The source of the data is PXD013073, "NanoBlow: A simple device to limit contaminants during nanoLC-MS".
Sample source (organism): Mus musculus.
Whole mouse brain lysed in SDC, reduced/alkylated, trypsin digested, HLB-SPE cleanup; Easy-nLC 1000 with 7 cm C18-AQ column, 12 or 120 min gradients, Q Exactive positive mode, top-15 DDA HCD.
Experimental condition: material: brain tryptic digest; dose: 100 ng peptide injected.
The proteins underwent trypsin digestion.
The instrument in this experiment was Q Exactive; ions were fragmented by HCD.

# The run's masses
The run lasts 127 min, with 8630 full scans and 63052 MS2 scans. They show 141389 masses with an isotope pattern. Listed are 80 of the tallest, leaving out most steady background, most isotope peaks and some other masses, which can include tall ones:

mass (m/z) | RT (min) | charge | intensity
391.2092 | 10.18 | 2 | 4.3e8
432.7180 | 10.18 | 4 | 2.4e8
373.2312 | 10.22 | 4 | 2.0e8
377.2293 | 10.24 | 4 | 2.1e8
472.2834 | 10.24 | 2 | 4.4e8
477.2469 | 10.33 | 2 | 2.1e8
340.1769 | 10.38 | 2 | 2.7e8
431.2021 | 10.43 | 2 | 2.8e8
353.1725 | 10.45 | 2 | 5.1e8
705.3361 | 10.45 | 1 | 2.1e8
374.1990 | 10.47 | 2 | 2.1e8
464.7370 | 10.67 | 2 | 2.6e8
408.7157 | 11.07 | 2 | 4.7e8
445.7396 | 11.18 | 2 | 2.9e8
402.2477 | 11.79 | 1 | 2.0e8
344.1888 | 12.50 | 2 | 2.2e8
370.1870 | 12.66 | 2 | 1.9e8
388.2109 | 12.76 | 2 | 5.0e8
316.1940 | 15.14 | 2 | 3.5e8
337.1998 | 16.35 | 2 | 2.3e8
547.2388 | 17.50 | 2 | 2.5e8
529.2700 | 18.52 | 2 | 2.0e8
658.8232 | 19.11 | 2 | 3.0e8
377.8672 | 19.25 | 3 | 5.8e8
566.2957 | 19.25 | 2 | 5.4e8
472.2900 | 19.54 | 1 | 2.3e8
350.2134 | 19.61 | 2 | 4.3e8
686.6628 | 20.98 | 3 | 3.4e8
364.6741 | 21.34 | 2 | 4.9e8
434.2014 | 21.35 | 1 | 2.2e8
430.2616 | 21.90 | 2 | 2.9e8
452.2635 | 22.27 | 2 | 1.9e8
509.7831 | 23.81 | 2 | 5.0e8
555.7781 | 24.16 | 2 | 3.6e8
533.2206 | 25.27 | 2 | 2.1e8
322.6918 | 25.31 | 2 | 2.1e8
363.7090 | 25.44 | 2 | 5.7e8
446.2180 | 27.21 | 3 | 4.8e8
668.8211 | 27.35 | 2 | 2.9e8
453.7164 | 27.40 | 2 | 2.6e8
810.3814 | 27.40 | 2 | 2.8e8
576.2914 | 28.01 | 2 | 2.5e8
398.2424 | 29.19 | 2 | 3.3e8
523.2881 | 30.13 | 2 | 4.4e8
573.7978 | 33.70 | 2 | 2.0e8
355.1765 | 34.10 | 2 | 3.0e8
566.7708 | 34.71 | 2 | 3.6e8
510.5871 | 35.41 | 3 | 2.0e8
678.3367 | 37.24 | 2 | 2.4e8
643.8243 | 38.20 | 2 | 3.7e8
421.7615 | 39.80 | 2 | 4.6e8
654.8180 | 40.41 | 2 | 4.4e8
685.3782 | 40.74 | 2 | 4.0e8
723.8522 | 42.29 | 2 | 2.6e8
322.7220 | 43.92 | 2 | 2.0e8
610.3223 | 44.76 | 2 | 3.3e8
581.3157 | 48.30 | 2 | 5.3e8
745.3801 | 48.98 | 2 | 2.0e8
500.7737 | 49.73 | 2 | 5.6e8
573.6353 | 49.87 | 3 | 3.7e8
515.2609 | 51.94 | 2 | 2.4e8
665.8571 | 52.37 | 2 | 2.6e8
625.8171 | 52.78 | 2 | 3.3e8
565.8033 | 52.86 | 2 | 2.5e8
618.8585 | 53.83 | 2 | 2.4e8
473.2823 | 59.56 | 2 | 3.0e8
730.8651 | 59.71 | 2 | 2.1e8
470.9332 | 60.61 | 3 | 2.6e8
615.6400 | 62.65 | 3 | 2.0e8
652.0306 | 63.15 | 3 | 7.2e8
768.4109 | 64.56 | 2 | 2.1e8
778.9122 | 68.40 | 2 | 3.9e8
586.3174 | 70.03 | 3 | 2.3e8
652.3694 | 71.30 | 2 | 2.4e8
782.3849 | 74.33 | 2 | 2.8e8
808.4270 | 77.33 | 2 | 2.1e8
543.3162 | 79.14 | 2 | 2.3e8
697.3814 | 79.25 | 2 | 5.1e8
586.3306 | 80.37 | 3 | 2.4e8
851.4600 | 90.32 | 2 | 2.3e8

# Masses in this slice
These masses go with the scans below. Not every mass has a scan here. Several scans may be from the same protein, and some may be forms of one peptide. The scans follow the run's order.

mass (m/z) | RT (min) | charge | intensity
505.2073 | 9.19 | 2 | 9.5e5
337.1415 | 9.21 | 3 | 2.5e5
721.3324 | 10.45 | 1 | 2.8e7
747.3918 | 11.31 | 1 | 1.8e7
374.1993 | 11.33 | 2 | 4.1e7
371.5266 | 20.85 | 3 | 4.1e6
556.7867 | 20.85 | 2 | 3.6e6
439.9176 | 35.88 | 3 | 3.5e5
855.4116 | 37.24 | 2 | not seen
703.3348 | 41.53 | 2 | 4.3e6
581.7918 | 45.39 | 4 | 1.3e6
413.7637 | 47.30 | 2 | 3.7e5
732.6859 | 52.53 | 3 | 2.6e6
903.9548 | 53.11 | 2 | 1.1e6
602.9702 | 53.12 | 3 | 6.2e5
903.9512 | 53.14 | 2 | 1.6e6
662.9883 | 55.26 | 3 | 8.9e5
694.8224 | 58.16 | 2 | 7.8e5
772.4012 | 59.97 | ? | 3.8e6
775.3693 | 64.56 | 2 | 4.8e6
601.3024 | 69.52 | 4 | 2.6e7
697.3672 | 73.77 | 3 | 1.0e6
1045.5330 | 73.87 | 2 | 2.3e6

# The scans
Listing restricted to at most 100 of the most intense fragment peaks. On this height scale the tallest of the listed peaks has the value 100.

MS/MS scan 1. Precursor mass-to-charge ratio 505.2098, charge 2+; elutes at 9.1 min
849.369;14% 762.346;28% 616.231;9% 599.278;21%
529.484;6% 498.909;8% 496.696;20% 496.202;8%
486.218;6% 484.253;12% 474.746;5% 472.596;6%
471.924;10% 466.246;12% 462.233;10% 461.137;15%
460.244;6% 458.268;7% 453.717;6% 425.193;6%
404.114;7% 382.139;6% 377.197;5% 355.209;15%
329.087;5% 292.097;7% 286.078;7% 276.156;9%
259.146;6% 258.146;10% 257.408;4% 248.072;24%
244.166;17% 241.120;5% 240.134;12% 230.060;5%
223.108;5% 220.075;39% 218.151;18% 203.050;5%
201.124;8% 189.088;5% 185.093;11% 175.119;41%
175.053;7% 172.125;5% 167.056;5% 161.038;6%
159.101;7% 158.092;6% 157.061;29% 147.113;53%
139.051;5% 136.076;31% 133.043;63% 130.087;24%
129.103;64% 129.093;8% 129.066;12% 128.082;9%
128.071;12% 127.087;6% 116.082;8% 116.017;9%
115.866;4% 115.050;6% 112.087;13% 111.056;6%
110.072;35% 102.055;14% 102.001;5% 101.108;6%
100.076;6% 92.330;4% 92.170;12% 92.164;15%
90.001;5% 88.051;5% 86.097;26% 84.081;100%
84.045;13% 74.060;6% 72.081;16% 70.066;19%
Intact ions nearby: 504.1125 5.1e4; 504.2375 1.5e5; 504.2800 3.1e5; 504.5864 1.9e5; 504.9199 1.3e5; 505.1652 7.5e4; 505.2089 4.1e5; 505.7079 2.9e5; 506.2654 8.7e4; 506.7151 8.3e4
Likeliest peptide: C(cam)SYDEHAK, firm
Source protein: Albumin (Alb, P07724)
Assigned peaks:
147.113	y1
218.151	y2
355.209	y3
484.253	y4
599.278	y5
762.346	y6
849.369	y7
425.193	y7²⁺
248.072	b2
129.103	y1-H2O
130.087	y1-NH3
201.124	y2-NH3
466.246	y4-H2O
230.060	b2-H2O
133.043	a1
220.075	a2
496.202	precursor-H2O²⁺
496.696	precursor-NH3²⁺
382.139	internal DEH
84.045	immonium E-H2O
84.081	immonium K-NH3
101.108	immonium K
102.055	immonium E
110.072	immonium H
136.076	immonium Y

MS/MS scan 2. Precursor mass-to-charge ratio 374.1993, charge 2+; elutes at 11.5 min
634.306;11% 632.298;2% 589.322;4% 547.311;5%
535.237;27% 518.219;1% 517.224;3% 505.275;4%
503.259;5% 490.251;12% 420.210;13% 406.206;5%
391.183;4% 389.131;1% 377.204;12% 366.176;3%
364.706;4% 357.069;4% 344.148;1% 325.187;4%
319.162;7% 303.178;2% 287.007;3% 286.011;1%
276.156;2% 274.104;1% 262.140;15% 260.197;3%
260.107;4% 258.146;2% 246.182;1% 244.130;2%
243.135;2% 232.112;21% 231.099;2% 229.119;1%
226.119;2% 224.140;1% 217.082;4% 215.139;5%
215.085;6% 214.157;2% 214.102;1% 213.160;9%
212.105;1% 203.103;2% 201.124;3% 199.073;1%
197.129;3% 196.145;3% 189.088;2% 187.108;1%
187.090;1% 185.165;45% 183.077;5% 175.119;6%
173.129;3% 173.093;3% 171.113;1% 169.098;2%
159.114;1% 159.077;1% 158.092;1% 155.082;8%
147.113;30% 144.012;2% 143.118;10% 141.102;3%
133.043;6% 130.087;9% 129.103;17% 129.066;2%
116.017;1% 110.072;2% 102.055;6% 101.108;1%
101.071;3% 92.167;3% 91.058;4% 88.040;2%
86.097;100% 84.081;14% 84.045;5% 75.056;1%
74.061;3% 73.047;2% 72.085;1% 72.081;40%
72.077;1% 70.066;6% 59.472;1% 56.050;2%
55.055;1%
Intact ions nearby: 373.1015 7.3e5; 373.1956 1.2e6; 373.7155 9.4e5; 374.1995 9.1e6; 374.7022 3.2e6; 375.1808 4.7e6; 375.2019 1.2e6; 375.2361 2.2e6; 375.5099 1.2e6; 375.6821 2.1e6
Likeliest peptide: LVDTGDK, firm
Source protein: Spectrin beta chain, non-erythrocytic 1 (Sptbn1, Q62261)
Assigned peaks:
147.113	y1
262.140	y2
319.162	y3
420.210	y4
535.237	y5
634.306	y6
213.160	b2
129.103	y1-H2O
130.087	y1-NH3
244.130	y2-H2O
517.224	y5-H2O
185.165	a2
159.077	internal TG
189.088	internal DT-CO
199.073	internal DT-H2O
217.082	internal DT
274.104	internal DTG
389.131	internal DTGD
72.081	immonium V
74.061	immonium T
84.081	immonium K-NH3
86.097	immonium L/I
88.040	immonium D
101.108	immonium K

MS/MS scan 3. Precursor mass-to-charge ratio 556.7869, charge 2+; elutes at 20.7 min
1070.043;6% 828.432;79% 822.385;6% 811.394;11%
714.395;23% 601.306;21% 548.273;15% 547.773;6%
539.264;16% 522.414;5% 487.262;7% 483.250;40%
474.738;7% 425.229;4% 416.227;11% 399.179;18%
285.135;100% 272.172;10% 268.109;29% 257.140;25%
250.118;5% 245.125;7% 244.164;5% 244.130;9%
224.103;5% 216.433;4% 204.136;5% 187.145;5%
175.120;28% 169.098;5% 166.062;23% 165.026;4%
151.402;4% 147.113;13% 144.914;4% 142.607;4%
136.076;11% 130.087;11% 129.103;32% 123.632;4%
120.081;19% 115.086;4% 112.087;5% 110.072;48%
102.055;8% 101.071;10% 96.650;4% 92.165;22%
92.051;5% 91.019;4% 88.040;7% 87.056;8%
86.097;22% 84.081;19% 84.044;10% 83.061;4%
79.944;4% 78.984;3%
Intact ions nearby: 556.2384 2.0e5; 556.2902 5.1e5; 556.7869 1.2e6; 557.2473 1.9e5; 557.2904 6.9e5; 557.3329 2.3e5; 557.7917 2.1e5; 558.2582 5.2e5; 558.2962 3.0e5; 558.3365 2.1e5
Likeliest peptide: FHNLNAGPSR, firm
Source protein: Glycerol-3-phosphate dehydrogenase, mitochondrial (Gpd2, Q64521)
Assigned peaks:
175.120	y1
416.227	y4
487.262	y5
601.306	y6
714.395	y7
828.432	y8
483.250	y9²⁺
285.135	b2
399.179	b3
245.125	y2-NH3
474.738	y9-NH3²⁺
257.140	a2
547.773	precursor-H2O²⁺
548.273	precursor-NH3²⁺
86.097	immonium L/I
87.056	immonium N
110.072	immonium H
112.087	immonium R-NH3
120.081	immonium F

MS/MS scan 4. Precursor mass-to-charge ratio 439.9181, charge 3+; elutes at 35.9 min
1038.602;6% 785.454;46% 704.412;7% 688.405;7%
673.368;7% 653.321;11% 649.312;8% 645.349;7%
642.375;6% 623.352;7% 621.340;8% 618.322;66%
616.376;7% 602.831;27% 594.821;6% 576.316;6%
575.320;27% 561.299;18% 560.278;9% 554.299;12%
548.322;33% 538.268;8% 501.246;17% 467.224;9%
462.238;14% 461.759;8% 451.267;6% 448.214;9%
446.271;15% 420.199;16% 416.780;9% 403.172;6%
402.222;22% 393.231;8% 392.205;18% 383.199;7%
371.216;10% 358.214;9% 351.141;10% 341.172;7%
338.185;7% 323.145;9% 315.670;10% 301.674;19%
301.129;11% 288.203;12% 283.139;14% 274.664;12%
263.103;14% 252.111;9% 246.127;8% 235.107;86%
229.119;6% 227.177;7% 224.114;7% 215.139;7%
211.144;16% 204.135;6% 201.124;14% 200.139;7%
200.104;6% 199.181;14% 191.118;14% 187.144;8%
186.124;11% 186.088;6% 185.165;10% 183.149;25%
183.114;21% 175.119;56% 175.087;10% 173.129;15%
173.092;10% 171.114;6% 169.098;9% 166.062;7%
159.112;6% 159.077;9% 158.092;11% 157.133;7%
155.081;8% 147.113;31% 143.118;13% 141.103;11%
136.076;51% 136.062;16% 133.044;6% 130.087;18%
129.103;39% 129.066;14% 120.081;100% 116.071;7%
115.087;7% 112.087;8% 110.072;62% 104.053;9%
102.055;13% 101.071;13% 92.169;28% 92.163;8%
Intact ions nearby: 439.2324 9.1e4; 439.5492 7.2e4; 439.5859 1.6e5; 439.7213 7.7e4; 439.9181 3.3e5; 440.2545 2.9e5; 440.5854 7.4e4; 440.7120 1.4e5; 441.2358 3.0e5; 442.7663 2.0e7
Likeliest peptide: LPANHPLLTGQ(deam)R, good
Source protein: V-type proton ATPase catalytic subunit A (Atp6v1a, P50516)
Assigned peaks:
175.119	y1
462.238	y4
575.320	y5
688.405	y6
785.454	y7
393.231	y7²⁺
461.759	y8²⁺
554.299	y10²⁺
602.831	y11²⁺
402.222	y11³⁺
211.144	b2
315.670	b6²⁺
158.092	y1-NH3
183.149	a2
283.139	internal PAN
323.145	internal ANH
420.199	internal PANH
110.072	immonium H
112.087	immonium R-NH3

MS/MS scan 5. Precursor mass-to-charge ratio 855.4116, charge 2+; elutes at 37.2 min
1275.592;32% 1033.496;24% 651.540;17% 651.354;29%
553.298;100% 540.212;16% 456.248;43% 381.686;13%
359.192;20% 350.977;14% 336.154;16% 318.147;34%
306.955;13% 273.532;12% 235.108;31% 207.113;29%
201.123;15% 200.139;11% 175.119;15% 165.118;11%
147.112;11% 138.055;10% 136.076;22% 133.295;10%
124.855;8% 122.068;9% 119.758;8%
Likeliest peptide: AYTVNQETSYPPPDK, firm
Source protein: Calmin (Clmn, Q8C5W0)
Assigned peaks:
147.112	y1
359.192	y3
456.248	y4
553.298	y5
1033.496	y9
1275.592	y11
235.108	b2
336.154	b3
318.147	b3-H2O
207.113	a2
201.123	internal TV
136.076	immonium Y

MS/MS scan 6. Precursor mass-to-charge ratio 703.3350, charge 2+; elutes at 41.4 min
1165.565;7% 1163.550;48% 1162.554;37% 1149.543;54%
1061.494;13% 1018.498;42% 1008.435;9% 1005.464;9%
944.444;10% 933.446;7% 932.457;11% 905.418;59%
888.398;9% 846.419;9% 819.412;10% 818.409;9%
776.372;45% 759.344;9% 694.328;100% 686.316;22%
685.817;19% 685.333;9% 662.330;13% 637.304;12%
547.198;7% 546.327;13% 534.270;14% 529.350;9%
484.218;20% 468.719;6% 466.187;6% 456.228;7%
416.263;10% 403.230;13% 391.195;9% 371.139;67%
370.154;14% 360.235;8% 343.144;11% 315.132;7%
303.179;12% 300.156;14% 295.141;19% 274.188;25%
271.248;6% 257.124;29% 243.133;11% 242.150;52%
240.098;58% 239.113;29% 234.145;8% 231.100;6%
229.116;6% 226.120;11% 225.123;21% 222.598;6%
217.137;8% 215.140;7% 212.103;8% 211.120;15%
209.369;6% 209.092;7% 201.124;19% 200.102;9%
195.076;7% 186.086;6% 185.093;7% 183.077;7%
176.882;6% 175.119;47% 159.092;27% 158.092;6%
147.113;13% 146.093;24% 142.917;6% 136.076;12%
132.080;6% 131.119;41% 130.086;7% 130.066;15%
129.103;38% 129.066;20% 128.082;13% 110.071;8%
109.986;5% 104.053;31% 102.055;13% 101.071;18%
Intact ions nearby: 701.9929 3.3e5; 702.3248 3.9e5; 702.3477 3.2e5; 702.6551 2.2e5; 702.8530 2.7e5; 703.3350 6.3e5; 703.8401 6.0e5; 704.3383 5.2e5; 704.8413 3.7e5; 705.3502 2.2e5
Likeliest peptide: QQMLENQMEVR, firm
Source protein: Spectrin beta chain, non-erythrocytic 1 (Sptbn1, Q62261)
Assigned peaks:
175.119	y1
274.188	y2
403.230	y3
534.270	y4
662.330	y5
776.372	y6
905.418	y7
1018.498	y8
1149.543	y9
257.124	b2
158.092	y1-NH3
759.344	y6-NH3
239.113	b2-H2O
240.098	b2-NH3
370.154	b3-H2O
371.139	b3-NH3
484.218	b4-NH3
101.071	a1
694.328	precursor-H2O²⁺
201.124	internal EV-CO
215.140	internal LE-CO
225.123	internal LE-H2O
229.116	internal EV
243.133	internal LE
102.055	immonium E
104.053	immonium M

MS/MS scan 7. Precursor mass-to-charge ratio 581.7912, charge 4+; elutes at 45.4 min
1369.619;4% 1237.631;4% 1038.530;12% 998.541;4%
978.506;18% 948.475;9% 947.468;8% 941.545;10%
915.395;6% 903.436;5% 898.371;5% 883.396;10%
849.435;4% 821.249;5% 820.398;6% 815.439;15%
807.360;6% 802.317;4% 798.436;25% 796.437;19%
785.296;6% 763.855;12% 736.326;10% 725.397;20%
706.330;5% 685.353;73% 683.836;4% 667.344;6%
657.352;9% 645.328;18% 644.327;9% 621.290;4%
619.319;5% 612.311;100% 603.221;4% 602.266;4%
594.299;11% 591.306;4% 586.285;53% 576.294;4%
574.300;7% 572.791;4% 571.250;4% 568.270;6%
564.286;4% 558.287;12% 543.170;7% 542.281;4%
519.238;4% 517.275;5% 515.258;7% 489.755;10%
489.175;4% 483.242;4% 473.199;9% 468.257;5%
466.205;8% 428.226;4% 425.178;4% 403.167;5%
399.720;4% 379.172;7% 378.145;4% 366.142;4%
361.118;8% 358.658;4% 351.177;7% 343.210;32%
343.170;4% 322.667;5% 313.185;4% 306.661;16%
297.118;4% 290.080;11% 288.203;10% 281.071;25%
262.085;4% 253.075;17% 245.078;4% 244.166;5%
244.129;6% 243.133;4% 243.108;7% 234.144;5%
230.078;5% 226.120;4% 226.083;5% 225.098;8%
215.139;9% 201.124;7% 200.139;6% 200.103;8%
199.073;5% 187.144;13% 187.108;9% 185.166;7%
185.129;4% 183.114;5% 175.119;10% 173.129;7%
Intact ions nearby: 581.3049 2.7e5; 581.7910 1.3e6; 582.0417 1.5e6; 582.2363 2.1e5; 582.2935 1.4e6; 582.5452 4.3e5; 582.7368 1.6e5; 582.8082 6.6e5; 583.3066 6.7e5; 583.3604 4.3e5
Likeliest peptide: KDDGGIVIC(cam)EAQNQALPSGHSK, firm
Source protein: Cell adhesion molecule 4 (Cadm4, Q8R464)
Assigned peaks:
234.144	y2
428.226	y4
515.258	y5
612.311	y6
306.661	y6²⁺
725.397	y7
796.437	y8
1038.530	y10
1237.631	y12
619.319	y12²⁺
683.836	y13²⁺
763.855	y14²⁺
820.398	y15²⁺
244.129	b2
473.199	b5
586.285	b6
685.353	b7
798.436	b8
399.720	b8²⁺
594.299	y6-H2O
226.120	b2-H2O
568.270	b6-H2O
667.344	b7-H2O
558.287	a6
185.129	internal AL
200.103	internal AQ
225.098	internal HS
230.078	internal DGG
243.108	internal QN
262.085	internal C(cam)E-CO
290.080	internal C(cam)E
313.185	internal QAL
361.118	internal C(cam)EA
379.172	internal PSGH
403.167	internal IC(cam)E
466.205	internal PSGHS
489.175	internal C(cam)EAQ

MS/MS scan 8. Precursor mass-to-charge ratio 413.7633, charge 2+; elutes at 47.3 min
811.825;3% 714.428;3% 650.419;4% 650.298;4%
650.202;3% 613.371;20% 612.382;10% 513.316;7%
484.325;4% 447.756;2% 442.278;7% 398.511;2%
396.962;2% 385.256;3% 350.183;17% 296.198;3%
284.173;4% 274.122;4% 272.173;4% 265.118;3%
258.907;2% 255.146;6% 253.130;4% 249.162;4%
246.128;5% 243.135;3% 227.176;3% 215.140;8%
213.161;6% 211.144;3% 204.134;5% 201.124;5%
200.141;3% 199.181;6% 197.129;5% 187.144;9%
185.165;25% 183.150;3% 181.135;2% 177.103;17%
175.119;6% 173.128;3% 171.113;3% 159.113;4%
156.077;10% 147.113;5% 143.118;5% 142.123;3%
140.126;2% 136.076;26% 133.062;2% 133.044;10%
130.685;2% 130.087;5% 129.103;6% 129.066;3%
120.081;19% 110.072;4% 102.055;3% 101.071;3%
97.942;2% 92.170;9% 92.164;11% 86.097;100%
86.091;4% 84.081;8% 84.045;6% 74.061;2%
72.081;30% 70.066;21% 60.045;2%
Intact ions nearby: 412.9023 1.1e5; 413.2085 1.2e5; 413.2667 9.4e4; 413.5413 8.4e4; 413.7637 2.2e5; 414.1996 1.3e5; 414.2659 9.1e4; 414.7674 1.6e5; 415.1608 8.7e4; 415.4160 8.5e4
Likeliest peptide: LTVAGLPR, firm
Source protein: Neogenin (Neo1, P97798)
Assigned peaks:
175.119	y1
272.173	y2
385.256	y3
442.278	y4
513.316	y5
612.382	y6
215.140	b2
255.146	y2-NH3
197.129	b2-H2O
296.198	b3-H2O
187.144	a2
70.066	immonium P
72.081	immonium V
74.061	immonium T
86.097	immonium L/I

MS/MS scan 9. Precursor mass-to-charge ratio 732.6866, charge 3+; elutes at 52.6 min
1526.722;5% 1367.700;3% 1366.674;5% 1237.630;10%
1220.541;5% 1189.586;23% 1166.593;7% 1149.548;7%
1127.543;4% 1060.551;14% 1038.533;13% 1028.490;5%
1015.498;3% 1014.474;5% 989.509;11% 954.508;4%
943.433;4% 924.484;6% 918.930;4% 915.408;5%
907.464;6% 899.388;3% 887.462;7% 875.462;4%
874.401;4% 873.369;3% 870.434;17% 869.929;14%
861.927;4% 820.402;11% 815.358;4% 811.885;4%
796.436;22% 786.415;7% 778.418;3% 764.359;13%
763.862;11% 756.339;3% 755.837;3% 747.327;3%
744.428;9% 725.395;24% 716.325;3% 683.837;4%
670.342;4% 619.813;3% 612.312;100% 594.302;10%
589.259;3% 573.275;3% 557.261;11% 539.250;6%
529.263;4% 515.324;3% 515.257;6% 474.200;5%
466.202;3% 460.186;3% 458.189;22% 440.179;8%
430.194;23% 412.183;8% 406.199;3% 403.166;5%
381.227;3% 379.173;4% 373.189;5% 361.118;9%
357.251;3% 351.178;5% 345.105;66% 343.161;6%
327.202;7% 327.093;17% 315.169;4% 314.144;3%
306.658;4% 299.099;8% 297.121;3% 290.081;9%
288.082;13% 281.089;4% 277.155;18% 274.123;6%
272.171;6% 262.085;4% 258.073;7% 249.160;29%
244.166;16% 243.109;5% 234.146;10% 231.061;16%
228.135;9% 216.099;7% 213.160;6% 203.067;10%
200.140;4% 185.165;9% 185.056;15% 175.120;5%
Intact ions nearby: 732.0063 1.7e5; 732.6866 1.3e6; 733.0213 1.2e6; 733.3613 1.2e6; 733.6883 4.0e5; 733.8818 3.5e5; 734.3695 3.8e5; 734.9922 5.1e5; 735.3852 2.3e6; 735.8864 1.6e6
Against scan 7, this peptide measures about 128.10 Da lighter. The peaks in common include that scan's y6²⁺, y7, y8, y10, y12, y13²⁺, y14²⁺ and y15²⁺. Moved by the same mass: that scan's b5 to 345.105 (b4 here), b6 to 458.189 (b5 here), b7 to 557.261 (b6 here), b8 to 670.342 (b7 here).
Likeliest peptide: DDGGIVIC(cam)EAQNQALPSGHSK, firm
Source protein: Cell adhesion molecule 4 (Cadm4, Q8R464)
Assigned peaks:
234.146	y2
515.257	y5
612.312	y6
306.658	y6²⁺
725.395	y7
796.436	y8
924.484	y9
1038.533	y10
1166.593	y11
1237.630	y12
1366.674	y13
683.837	y13²⁺
1526.722	y14
763.862	y14²⁺
820.402	y15²⁺
869.929	y16²⁺
231.061	b2
288.082	b3
345.105	b4
458.189	b5
557.261	b6
670.342	b7
594.302	y6-H2O
778.418	y8-H2O
907.464	y9-NH3
811.885	y15-NH3²⁺
327.093	b4-H2O
440.179	b5-H2O
539.250	b6-H2O
203.067	a2
430.194	a5
529.263	a6
185.165	internal IV-CO
213.160	internal IV
228.135	internal GGI
243.109	internal QN
262.085	internal C(cam)E-CO
274.123	internal IC(cam)
290.081	internal C(cam)E
314.144	internal AQN
327.202	internal GGIV
343.161	internal DGGI
361.118	internal C(cam)EA
373.189	internal VIC(cam)
379.173	internal PSGH
403.166	internal IC(cam)E
466.202	internal PSGHS
474.200	internal IC(cam)EA
764.359	y14²⁺ 13C
870.434	y16²⁺ 13C

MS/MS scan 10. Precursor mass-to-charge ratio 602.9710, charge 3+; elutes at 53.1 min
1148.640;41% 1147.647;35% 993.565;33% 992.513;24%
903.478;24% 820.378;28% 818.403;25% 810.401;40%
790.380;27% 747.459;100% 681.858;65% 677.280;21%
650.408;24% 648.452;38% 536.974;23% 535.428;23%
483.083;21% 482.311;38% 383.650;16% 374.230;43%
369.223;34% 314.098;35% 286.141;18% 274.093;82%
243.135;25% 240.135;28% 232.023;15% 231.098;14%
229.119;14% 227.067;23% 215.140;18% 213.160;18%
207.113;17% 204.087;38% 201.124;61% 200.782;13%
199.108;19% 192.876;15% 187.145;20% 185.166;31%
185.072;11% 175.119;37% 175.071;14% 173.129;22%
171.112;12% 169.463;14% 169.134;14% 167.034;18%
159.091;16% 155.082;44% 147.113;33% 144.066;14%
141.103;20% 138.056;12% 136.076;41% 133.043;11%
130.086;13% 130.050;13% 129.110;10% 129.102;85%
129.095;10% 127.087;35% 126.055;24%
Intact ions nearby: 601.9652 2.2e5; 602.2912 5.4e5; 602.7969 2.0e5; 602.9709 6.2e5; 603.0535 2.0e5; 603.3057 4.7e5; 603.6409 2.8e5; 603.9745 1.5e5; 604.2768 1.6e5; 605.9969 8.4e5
Likeliest peptide: (ac)-SDSLDNEEKPPAPPLR, good
Source protein: Serine/threonine-protein kinase PAK 3 (Pak3, Q61036)
Assigned peaks:
175.119	y1
482.311	y4
650.408	y6
747.459	y7
374.230	y7²⁺
681.858	y12²⁺
130.050	b1
227.067	b2-H2O
314.098	b3-H2O

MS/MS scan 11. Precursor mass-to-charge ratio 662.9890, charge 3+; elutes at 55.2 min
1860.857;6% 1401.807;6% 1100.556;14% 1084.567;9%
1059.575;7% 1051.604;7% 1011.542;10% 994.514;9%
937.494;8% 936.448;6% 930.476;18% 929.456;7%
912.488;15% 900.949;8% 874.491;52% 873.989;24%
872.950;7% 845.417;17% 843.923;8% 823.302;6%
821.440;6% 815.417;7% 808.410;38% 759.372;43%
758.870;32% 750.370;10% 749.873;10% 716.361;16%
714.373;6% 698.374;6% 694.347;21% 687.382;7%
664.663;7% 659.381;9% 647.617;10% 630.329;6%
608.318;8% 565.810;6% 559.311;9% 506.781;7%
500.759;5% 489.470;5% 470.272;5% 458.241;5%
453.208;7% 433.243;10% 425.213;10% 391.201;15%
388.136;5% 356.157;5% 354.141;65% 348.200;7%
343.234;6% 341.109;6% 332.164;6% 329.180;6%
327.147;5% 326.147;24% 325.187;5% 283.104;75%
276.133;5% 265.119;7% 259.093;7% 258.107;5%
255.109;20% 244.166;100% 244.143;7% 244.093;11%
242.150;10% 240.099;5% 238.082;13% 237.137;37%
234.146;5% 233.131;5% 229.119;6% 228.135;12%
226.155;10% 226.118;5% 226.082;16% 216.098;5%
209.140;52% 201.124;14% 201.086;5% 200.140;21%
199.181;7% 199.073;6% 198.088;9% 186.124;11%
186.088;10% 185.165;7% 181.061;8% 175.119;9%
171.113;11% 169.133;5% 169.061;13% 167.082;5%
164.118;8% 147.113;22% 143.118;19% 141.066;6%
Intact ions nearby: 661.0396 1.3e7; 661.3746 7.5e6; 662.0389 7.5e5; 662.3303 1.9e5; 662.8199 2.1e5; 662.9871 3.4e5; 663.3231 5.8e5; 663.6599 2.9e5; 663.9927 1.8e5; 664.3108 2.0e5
Likeliest peptide: EGGGAVEEEAKEEISEVPK, firm
Source protein: SWI/SNF complex subunit SMARCC2 (Smarcc2, Q6PDG5)
Assigned peaks:
147.113	y1
244.166	y2
343.234	y3
559.311	y5
930.476	y8
694.347	y12²⁺
758.870	y13²⁺
808.410	y14²⁺
843.923	y15²⁺
900.949	y17²⁺
929.456	y18²⁺
244.093	b3
226.155	y2-H2O
749.873	y13-H2O²⁺
750.370	y13-NH3²⁺
169.061	b2-H2O
226.082	b3-H2O
283.104	b4-H2O
354.141	b5-H2O
453.208	b6-H2O
216.098	a3
186.088	internal GGA
228.135	internal GAV
329.180	internal EAK
388.136	internal EEE
759.372	y13²⁺ 13C

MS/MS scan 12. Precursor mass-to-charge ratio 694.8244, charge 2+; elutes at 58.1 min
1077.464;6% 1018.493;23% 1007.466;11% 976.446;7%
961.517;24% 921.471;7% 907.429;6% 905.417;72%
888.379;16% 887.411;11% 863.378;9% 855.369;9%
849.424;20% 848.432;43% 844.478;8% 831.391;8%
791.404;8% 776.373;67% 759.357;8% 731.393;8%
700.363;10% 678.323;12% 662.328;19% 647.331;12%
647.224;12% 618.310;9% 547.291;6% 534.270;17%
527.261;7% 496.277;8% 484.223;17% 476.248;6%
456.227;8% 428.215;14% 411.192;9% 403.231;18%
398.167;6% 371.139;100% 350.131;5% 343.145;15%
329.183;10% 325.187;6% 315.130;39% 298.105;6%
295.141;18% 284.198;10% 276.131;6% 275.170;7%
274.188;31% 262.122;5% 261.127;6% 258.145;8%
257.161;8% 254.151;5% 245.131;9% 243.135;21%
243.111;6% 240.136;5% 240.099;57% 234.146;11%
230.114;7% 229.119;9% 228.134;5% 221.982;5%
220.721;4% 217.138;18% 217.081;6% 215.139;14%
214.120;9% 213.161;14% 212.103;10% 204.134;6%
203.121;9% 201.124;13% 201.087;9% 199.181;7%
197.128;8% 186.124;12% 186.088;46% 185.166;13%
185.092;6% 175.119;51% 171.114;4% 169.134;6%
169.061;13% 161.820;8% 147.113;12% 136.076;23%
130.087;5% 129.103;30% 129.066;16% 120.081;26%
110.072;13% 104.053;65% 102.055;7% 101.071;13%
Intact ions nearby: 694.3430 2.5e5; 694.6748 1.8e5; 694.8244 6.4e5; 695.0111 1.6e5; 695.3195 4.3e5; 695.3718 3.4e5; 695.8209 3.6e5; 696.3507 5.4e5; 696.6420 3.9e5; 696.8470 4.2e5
Compared with scan 6, the neutral mass is about 17.02 Da lighter. Shared peaks include scan 6's y1, y2, y3, y4, y5, y6, y7 and y8. Moved by the same mass: that scan's b2 to 240.099.
Likeliest peptide: (pyro)-QQMLENQMEVR, firm
Source protein: Spectrin beta chain, non-erythrocytic 1 (Sptbn1, Q62261)
Assigned peaks:
175.119	y1
274.188	y2
403.231	y3
534.270	y4
662.328	y5
776.373	y6
905.417	y7
1018.493	y8
240.099	b2
371.139	b3
484.223	b4
855.369	b7
257.161	y2-NH3
887.411	y7-H2O
212.103	a2
343.145	a3
456.227	a4
201.124	internal EV-CO
215.139	internal LE-CO
217.138	internal ML-CO
229.119	internal EV
243.111	internal NQ
243.135	internal LE
245.131	internal ML
101.071	immonium Q
102.055	immonium E
104.053	immonium M
Likely co-fragmented peptide: GQELIGLMANSQK, charge 2, m/z 694.87; its peaks: y1 147.113, b2 186.088, y2 275.170, b3 315.130, b4 428.215, y4 476.248, y6 678.323, y7 791.404, y8 848.432, y9 961.517

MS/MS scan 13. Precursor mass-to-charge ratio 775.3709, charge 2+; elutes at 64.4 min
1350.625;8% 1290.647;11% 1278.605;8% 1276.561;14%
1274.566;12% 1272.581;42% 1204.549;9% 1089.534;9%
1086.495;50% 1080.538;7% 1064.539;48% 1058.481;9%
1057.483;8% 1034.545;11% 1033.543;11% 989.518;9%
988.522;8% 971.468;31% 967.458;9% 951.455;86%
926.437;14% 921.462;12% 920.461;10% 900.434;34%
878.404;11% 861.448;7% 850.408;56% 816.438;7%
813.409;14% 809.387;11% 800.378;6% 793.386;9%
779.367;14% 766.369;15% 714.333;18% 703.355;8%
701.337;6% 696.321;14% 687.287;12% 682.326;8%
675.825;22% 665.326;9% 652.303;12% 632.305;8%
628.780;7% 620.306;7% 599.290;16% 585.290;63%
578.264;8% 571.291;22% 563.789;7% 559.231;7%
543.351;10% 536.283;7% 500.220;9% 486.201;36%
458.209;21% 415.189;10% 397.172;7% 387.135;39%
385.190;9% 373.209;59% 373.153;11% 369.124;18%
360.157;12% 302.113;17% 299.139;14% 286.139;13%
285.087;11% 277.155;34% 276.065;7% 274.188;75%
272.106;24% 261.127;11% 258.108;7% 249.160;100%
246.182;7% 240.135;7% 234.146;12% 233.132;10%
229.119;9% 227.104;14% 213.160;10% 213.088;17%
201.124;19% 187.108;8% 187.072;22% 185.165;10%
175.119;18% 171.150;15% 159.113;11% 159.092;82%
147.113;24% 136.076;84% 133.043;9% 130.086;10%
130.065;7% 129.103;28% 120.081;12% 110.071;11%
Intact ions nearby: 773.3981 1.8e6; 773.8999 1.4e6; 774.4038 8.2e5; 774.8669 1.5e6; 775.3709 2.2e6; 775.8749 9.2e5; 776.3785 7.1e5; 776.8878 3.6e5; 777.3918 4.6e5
Likeliest peptide: C(pyrocam)KDVLTGQEFDVR, fair; else YLWDASVEPDPEK isolated at M+1, speculative
Source protein: Glycerol-3-phosphate dehydrogenase, mitochondrial (Gpd2, Q64521), if the peptide is right
Assigned peaks for the leading candidate:
175.119	y1
274.188	y2
536.283	y4
665.326	y5
793.386	y6
850.408	y7
951.455	y8
1064.539	y9
272.106	b2
387.135	b3
486.201	b4
599.290	b5
1276.561	b11
369.124	b3-H2O
682.326	b6-H2O
458.209	a4
571.291	a5
766.369	precursor-H2O²⁺
120.081	immonium F

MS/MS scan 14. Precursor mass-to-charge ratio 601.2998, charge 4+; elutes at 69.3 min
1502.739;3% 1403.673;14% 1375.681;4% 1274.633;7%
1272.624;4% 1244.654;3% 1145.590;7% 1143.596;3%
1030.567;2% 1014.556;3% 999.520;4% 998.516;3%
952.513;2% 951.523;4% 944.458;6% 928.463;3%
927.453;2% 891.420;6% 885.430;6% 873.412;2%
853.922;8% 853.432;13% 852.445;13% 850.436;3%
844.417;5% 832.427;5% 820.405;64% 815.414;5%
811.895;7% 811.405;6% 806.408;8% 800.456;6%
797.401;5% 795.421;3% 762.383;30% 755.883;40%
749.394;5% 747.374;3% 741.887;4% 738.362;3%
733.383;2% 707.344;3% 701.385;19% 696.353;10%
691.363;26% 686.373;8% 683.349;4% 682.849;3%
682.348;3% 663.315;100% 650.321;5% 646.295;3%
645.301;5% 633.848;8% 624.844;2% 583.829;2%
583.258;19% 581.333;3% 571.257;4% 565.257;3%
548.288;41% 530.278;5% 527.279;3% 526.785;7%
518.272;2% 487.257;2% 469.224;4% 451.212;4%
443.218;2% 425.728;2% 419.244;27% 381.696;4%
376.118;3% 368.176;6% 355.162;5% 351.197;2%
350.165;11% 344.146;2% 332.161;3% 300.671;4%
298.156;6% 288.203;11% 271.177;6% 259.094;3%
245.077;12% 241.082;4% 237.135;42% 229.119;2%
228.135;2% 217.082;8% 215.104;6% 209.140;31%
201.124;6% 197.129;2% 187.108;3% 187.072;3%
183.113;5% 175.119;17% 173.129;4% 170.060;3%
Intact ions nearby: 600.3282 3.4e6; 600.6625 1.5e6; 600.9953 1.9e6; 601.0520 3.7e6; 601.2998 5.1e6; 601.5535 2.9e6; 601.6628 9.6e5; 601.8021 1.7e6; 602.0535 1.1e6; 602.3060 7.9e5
Likeliest peptide: not identified

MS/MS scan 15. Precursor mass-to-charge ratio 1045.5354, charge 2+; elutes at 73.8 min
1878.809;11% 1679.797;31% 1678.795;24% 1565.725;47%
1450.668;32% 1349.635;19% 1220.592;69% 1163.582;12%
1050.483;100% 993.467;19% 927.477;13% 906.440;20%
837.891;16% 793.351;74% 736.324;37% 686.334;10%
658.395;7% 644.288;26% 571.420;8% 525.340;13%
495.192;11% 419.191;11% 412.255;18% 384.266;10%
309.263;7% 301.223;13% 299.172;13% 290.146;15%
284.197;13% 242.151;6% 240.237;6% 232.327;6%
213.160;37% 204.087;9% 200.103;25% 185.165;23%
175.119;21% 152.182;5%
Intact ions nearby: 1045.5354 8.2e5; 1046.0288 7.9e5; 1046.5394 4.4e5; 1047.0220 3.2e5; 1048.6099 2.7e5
Likeliest peptide: LVAQLDTEGIGSLGPGYEDR, firm
Source protein: Immunoglobulin superfamily member 8 (Igsf8, Q8R366)
Assigned peaks:
175.119	y1
290.146	y2
419.191	y3
736.324	y6
793.351	y7
906.440	y8
993.467	y9
1050.483	y10
1163.582	y11
1220.592	y12
1349.635	y13
1450.668	y14
1565.725	y15
1678.795	y16
213.160	b2
284.197	b3
412.255	b4
525.340	b5
927.477	b9
185.165	a2
200.103	internal AQ
242.151	internal QL
299.172	internal VAQ
1679.797	y16 13C

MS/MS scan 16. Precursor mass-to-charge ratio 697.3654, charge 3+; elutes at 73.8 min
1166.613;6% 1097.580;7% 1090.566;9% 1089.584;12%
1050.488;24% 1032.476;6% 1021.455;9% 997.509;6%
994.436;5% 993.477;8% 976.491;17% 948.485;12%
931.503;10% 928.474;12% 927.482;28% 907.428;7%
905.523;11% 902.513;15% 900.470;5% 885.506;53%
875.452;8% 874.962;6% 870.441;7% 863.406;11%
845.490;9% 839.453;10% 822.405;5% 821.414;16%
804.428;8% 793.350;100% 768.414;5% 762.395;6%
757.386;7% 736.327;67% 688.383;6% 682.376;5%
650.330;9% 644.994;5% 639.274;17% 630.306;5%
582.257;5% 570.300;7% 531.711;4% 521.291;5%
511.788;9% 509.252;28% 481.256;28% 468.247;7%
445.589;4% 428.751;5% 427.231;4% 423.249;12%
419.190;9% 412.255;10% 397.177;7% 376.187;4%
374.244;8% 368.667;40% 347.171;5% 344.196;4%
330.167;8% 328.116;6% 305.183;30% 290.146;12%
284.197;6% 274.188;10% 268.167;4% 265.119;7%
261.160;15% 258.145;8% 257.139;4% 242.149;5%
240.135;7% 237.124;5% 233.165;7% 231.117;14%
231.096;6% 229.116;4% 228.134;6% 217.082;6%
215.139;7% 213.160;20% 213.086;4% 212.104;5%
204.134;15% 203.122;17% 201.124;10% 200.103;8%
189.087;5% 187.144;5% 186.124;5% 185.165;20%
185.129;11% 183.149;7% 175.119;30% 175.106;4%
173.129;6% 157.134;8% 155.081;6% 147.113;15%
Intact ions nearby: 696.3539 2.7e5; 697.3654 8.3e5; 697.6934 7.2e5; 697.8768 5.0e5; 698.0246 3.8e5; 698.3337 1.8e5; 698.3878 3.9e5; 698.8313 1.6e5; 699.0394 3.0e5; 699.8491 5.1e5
Same neutral mass as scan 15, in a different charge state and at about the same time. The peaks in common include that scan's b4, b9, y1, y2, y3, y6, y7 and y10.
Likeliest peptide: LVAQLDTEGIGSLGPGYEDR, good
Source protein: Immunoglobulin superfamily member 8 (Igsf8, Q8R366)
Assigned peaks:
175.119	y1
290.146	y2
419.190	y3
582.257	y4
639.274	y5
736.327	y6
368.667	y6²⁺
793.350	y7
397.177	y7²⁺
1050.488	y10
213.160	b2
284.197	b3
412.255	b4
927.482	b9
1097.580	b11
1032.476	y10-H2O
1166.613	b12-H2O
185.165	a2
212.104	internal GPG
228.134	internal GIG
240.135	internal IGS-H2O
258.145	internal IGS
268.167	internal LGP
330.167	internal LDT

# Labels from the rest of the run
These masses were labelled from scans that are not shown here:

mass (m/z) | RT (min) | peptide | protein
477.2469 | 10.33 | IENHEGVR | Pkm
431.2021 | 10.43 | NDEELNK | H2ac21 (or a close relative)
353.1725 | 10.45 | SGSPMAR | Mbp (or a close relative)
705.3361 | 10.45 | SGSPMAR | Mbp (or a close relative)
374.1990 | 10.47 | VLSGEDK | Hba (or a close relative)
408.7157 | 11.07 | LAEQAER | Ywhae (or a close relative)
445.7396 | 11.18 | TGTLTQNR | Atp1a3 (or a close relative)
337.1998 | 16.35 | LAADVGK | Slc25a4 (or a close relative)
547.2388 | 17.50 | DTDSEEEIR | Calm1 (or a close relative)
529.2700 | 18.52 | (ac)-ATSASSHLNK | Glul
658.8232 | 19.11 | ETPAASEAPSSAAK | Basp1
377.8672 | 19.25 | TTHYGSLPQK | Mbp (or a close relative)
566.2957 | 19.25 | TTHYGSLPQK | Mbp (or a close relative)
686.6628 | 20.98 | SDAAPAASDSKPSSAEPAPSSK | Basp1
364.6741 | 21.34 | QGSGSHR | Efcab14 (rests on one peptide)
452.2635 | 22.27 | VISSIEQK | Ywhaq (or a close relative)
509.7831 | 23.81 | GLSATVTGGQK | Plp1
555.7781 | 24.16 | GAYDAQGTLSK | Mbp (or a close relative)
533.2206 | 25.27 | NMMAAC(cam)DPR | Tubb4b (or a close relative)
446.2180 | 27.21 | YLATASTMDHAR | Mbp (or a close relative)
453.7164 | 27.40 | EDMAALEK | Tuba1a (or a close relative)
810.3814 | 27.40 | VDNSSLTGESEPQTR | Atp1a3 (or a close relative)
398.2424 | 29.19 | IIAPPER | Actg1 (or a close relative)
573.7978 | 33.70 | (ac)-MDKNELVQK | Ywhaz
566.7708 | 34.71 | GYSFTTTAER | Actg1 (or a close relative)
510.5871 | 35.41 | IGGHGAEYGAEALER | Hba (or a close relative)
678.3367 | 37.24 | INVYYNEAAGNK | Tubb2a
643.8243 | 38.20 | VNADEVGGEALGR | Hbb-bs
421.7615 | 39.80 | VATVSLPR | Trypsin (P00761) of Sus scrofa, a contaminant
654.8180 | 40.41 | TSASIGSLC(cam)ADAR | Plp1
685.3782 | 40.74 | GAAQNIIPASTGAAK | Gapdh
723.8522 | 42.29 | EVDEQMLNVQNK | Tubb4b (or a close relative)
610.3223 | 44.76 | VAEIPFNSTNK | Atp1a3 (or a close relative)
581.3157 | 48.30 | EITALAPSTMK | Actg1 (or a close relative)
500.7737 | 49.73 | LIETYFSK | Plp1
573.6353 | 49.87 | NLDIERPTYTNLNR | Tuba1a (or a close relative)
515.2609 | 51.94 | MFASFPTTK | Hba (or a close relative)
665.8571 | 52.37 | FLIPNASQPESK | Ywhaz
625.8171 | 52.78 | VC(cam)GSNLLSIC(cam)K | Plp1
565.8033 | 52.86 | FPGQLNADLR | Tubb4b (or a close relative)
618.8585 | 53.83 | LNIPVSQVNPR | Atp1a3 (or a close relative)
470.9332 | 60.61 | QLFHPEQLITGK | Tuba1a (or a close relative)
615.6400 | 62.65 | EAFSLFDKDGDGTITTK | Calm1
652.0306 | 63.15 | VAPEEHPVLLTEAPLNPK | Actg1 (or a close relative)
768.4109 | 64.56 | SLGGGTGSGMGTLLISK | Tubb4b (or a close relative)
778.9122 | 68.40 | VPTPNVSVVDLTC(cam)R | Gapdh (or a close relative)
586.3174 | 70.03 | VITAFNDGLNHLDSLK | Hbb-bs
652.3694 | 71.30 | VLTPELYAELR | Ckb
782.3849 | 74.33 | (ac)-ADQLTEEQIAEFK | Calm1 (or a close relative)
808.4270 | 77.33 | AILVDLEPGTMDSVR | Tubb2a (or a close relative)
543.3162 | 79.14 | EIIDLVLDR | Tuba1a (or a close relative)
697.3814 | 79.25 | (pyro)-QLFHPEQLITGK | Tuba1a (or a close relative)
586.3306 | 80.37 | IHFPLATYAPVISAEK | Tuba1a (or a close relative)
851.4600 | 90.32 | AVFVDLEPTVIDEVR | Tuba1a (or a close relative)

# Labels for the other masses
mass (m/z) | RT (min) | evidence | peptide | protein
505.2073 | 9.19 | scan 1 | C(cam)SYDEHAK | Alb
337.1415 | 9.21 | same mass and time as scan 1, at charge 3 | C(cam)SYDEHAK | Alb
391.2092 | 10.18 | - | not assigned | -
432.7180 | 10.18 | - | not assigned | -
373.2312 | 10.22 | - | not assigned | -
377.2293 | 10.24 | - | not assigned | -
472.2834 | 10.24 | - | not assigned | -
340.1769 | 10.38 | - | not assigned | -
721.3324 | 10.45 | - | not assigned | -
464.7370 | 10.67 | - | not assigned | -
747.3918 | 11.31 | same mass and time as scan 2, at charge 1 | LVDTGDK | Sptbn1
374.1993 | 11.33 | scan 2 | LVDTGDK | Sptbn1
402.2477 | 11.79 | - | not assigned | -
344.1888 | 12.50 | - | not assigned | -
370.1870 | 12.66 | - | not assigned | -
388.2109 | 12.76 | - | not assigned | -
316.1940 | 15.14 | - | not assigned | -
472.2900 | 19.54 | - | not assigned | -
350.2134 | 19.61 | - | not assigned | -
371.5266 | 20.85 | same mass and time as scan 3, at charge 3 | FHNLNAGPSR | Gpd2
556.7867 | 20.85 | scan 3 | FHNLNAGPSR | Gpd2
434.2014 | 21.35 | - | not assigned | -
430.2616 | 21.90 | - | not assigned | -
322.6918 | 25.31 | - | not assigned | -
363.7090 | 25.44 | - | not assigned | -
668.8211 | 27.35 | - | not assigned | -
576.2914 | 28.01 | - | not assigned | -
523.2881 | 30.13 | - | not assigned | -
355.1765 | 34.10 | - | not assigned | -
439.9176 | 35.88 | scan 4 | LPANHPLLTGQ(deam)R | Atp6v1a
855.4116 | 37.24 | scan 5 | AYTVNQETSYPPPDK | Clmn
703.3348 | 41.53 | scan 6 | QQMLENQMEVR | Sptbn1
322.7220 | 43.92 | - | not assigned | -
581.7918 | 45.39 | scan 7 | KDDGGIVIC(cam)EAQNQALPSGHSK | Cadm4
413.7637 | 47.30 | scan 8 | LTVAGLPR | Neo1
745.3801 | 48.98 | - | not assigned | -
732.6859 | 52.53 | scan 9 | DDGGIVIC(cam)EAQNQALPSGHSK | Cadm4
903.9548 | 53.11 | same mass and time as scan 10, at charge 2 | (ac)-SDSLDNEEKPPAPPLR | Pak3
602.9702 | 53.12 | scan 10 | (ac)-SDSLDNEEKPPAPPLR | Pak3
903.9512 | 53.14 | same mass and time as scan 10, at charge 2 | (ac)-SDSLDNEEKPPAPPLR | Pak3
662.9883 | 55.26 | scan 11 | EGGGAVEEEAKEEISEVPK | Smarcc2
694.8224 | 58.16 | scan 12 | (pyro)-QQMLENQMEVR | Sptbn1
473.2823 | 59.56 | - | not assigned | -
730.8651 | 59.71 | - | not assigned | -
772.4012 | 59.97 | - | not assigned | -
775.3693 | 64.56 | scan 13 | C(pyrocam)KDVLTGQEFDVR (uncertain) | Gpd2, if the peptide is right
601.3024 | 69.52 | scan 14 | not assigned | -
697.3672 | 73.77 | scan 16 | LVAQLDTEGIGSLGPGYEDR | Igsf8
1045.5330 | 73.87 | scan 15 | LVAQLDTEGIGSLGPGYEDR | Igsf8

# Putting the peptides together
- Scans 2, 6 and 12: 2 peptides of Spectrin beta chain, non-erythrocytic 1 (Sptbn1, Q62261). These scans cover residues 1422-1432 and 1907-1913 of its 2363 residues.
- Scans 7 and 9: 2 peptides of Cell adhesion molecule 4 (Cadm4, Q8R464). These scans cover residues 191-212 of its 388 residues.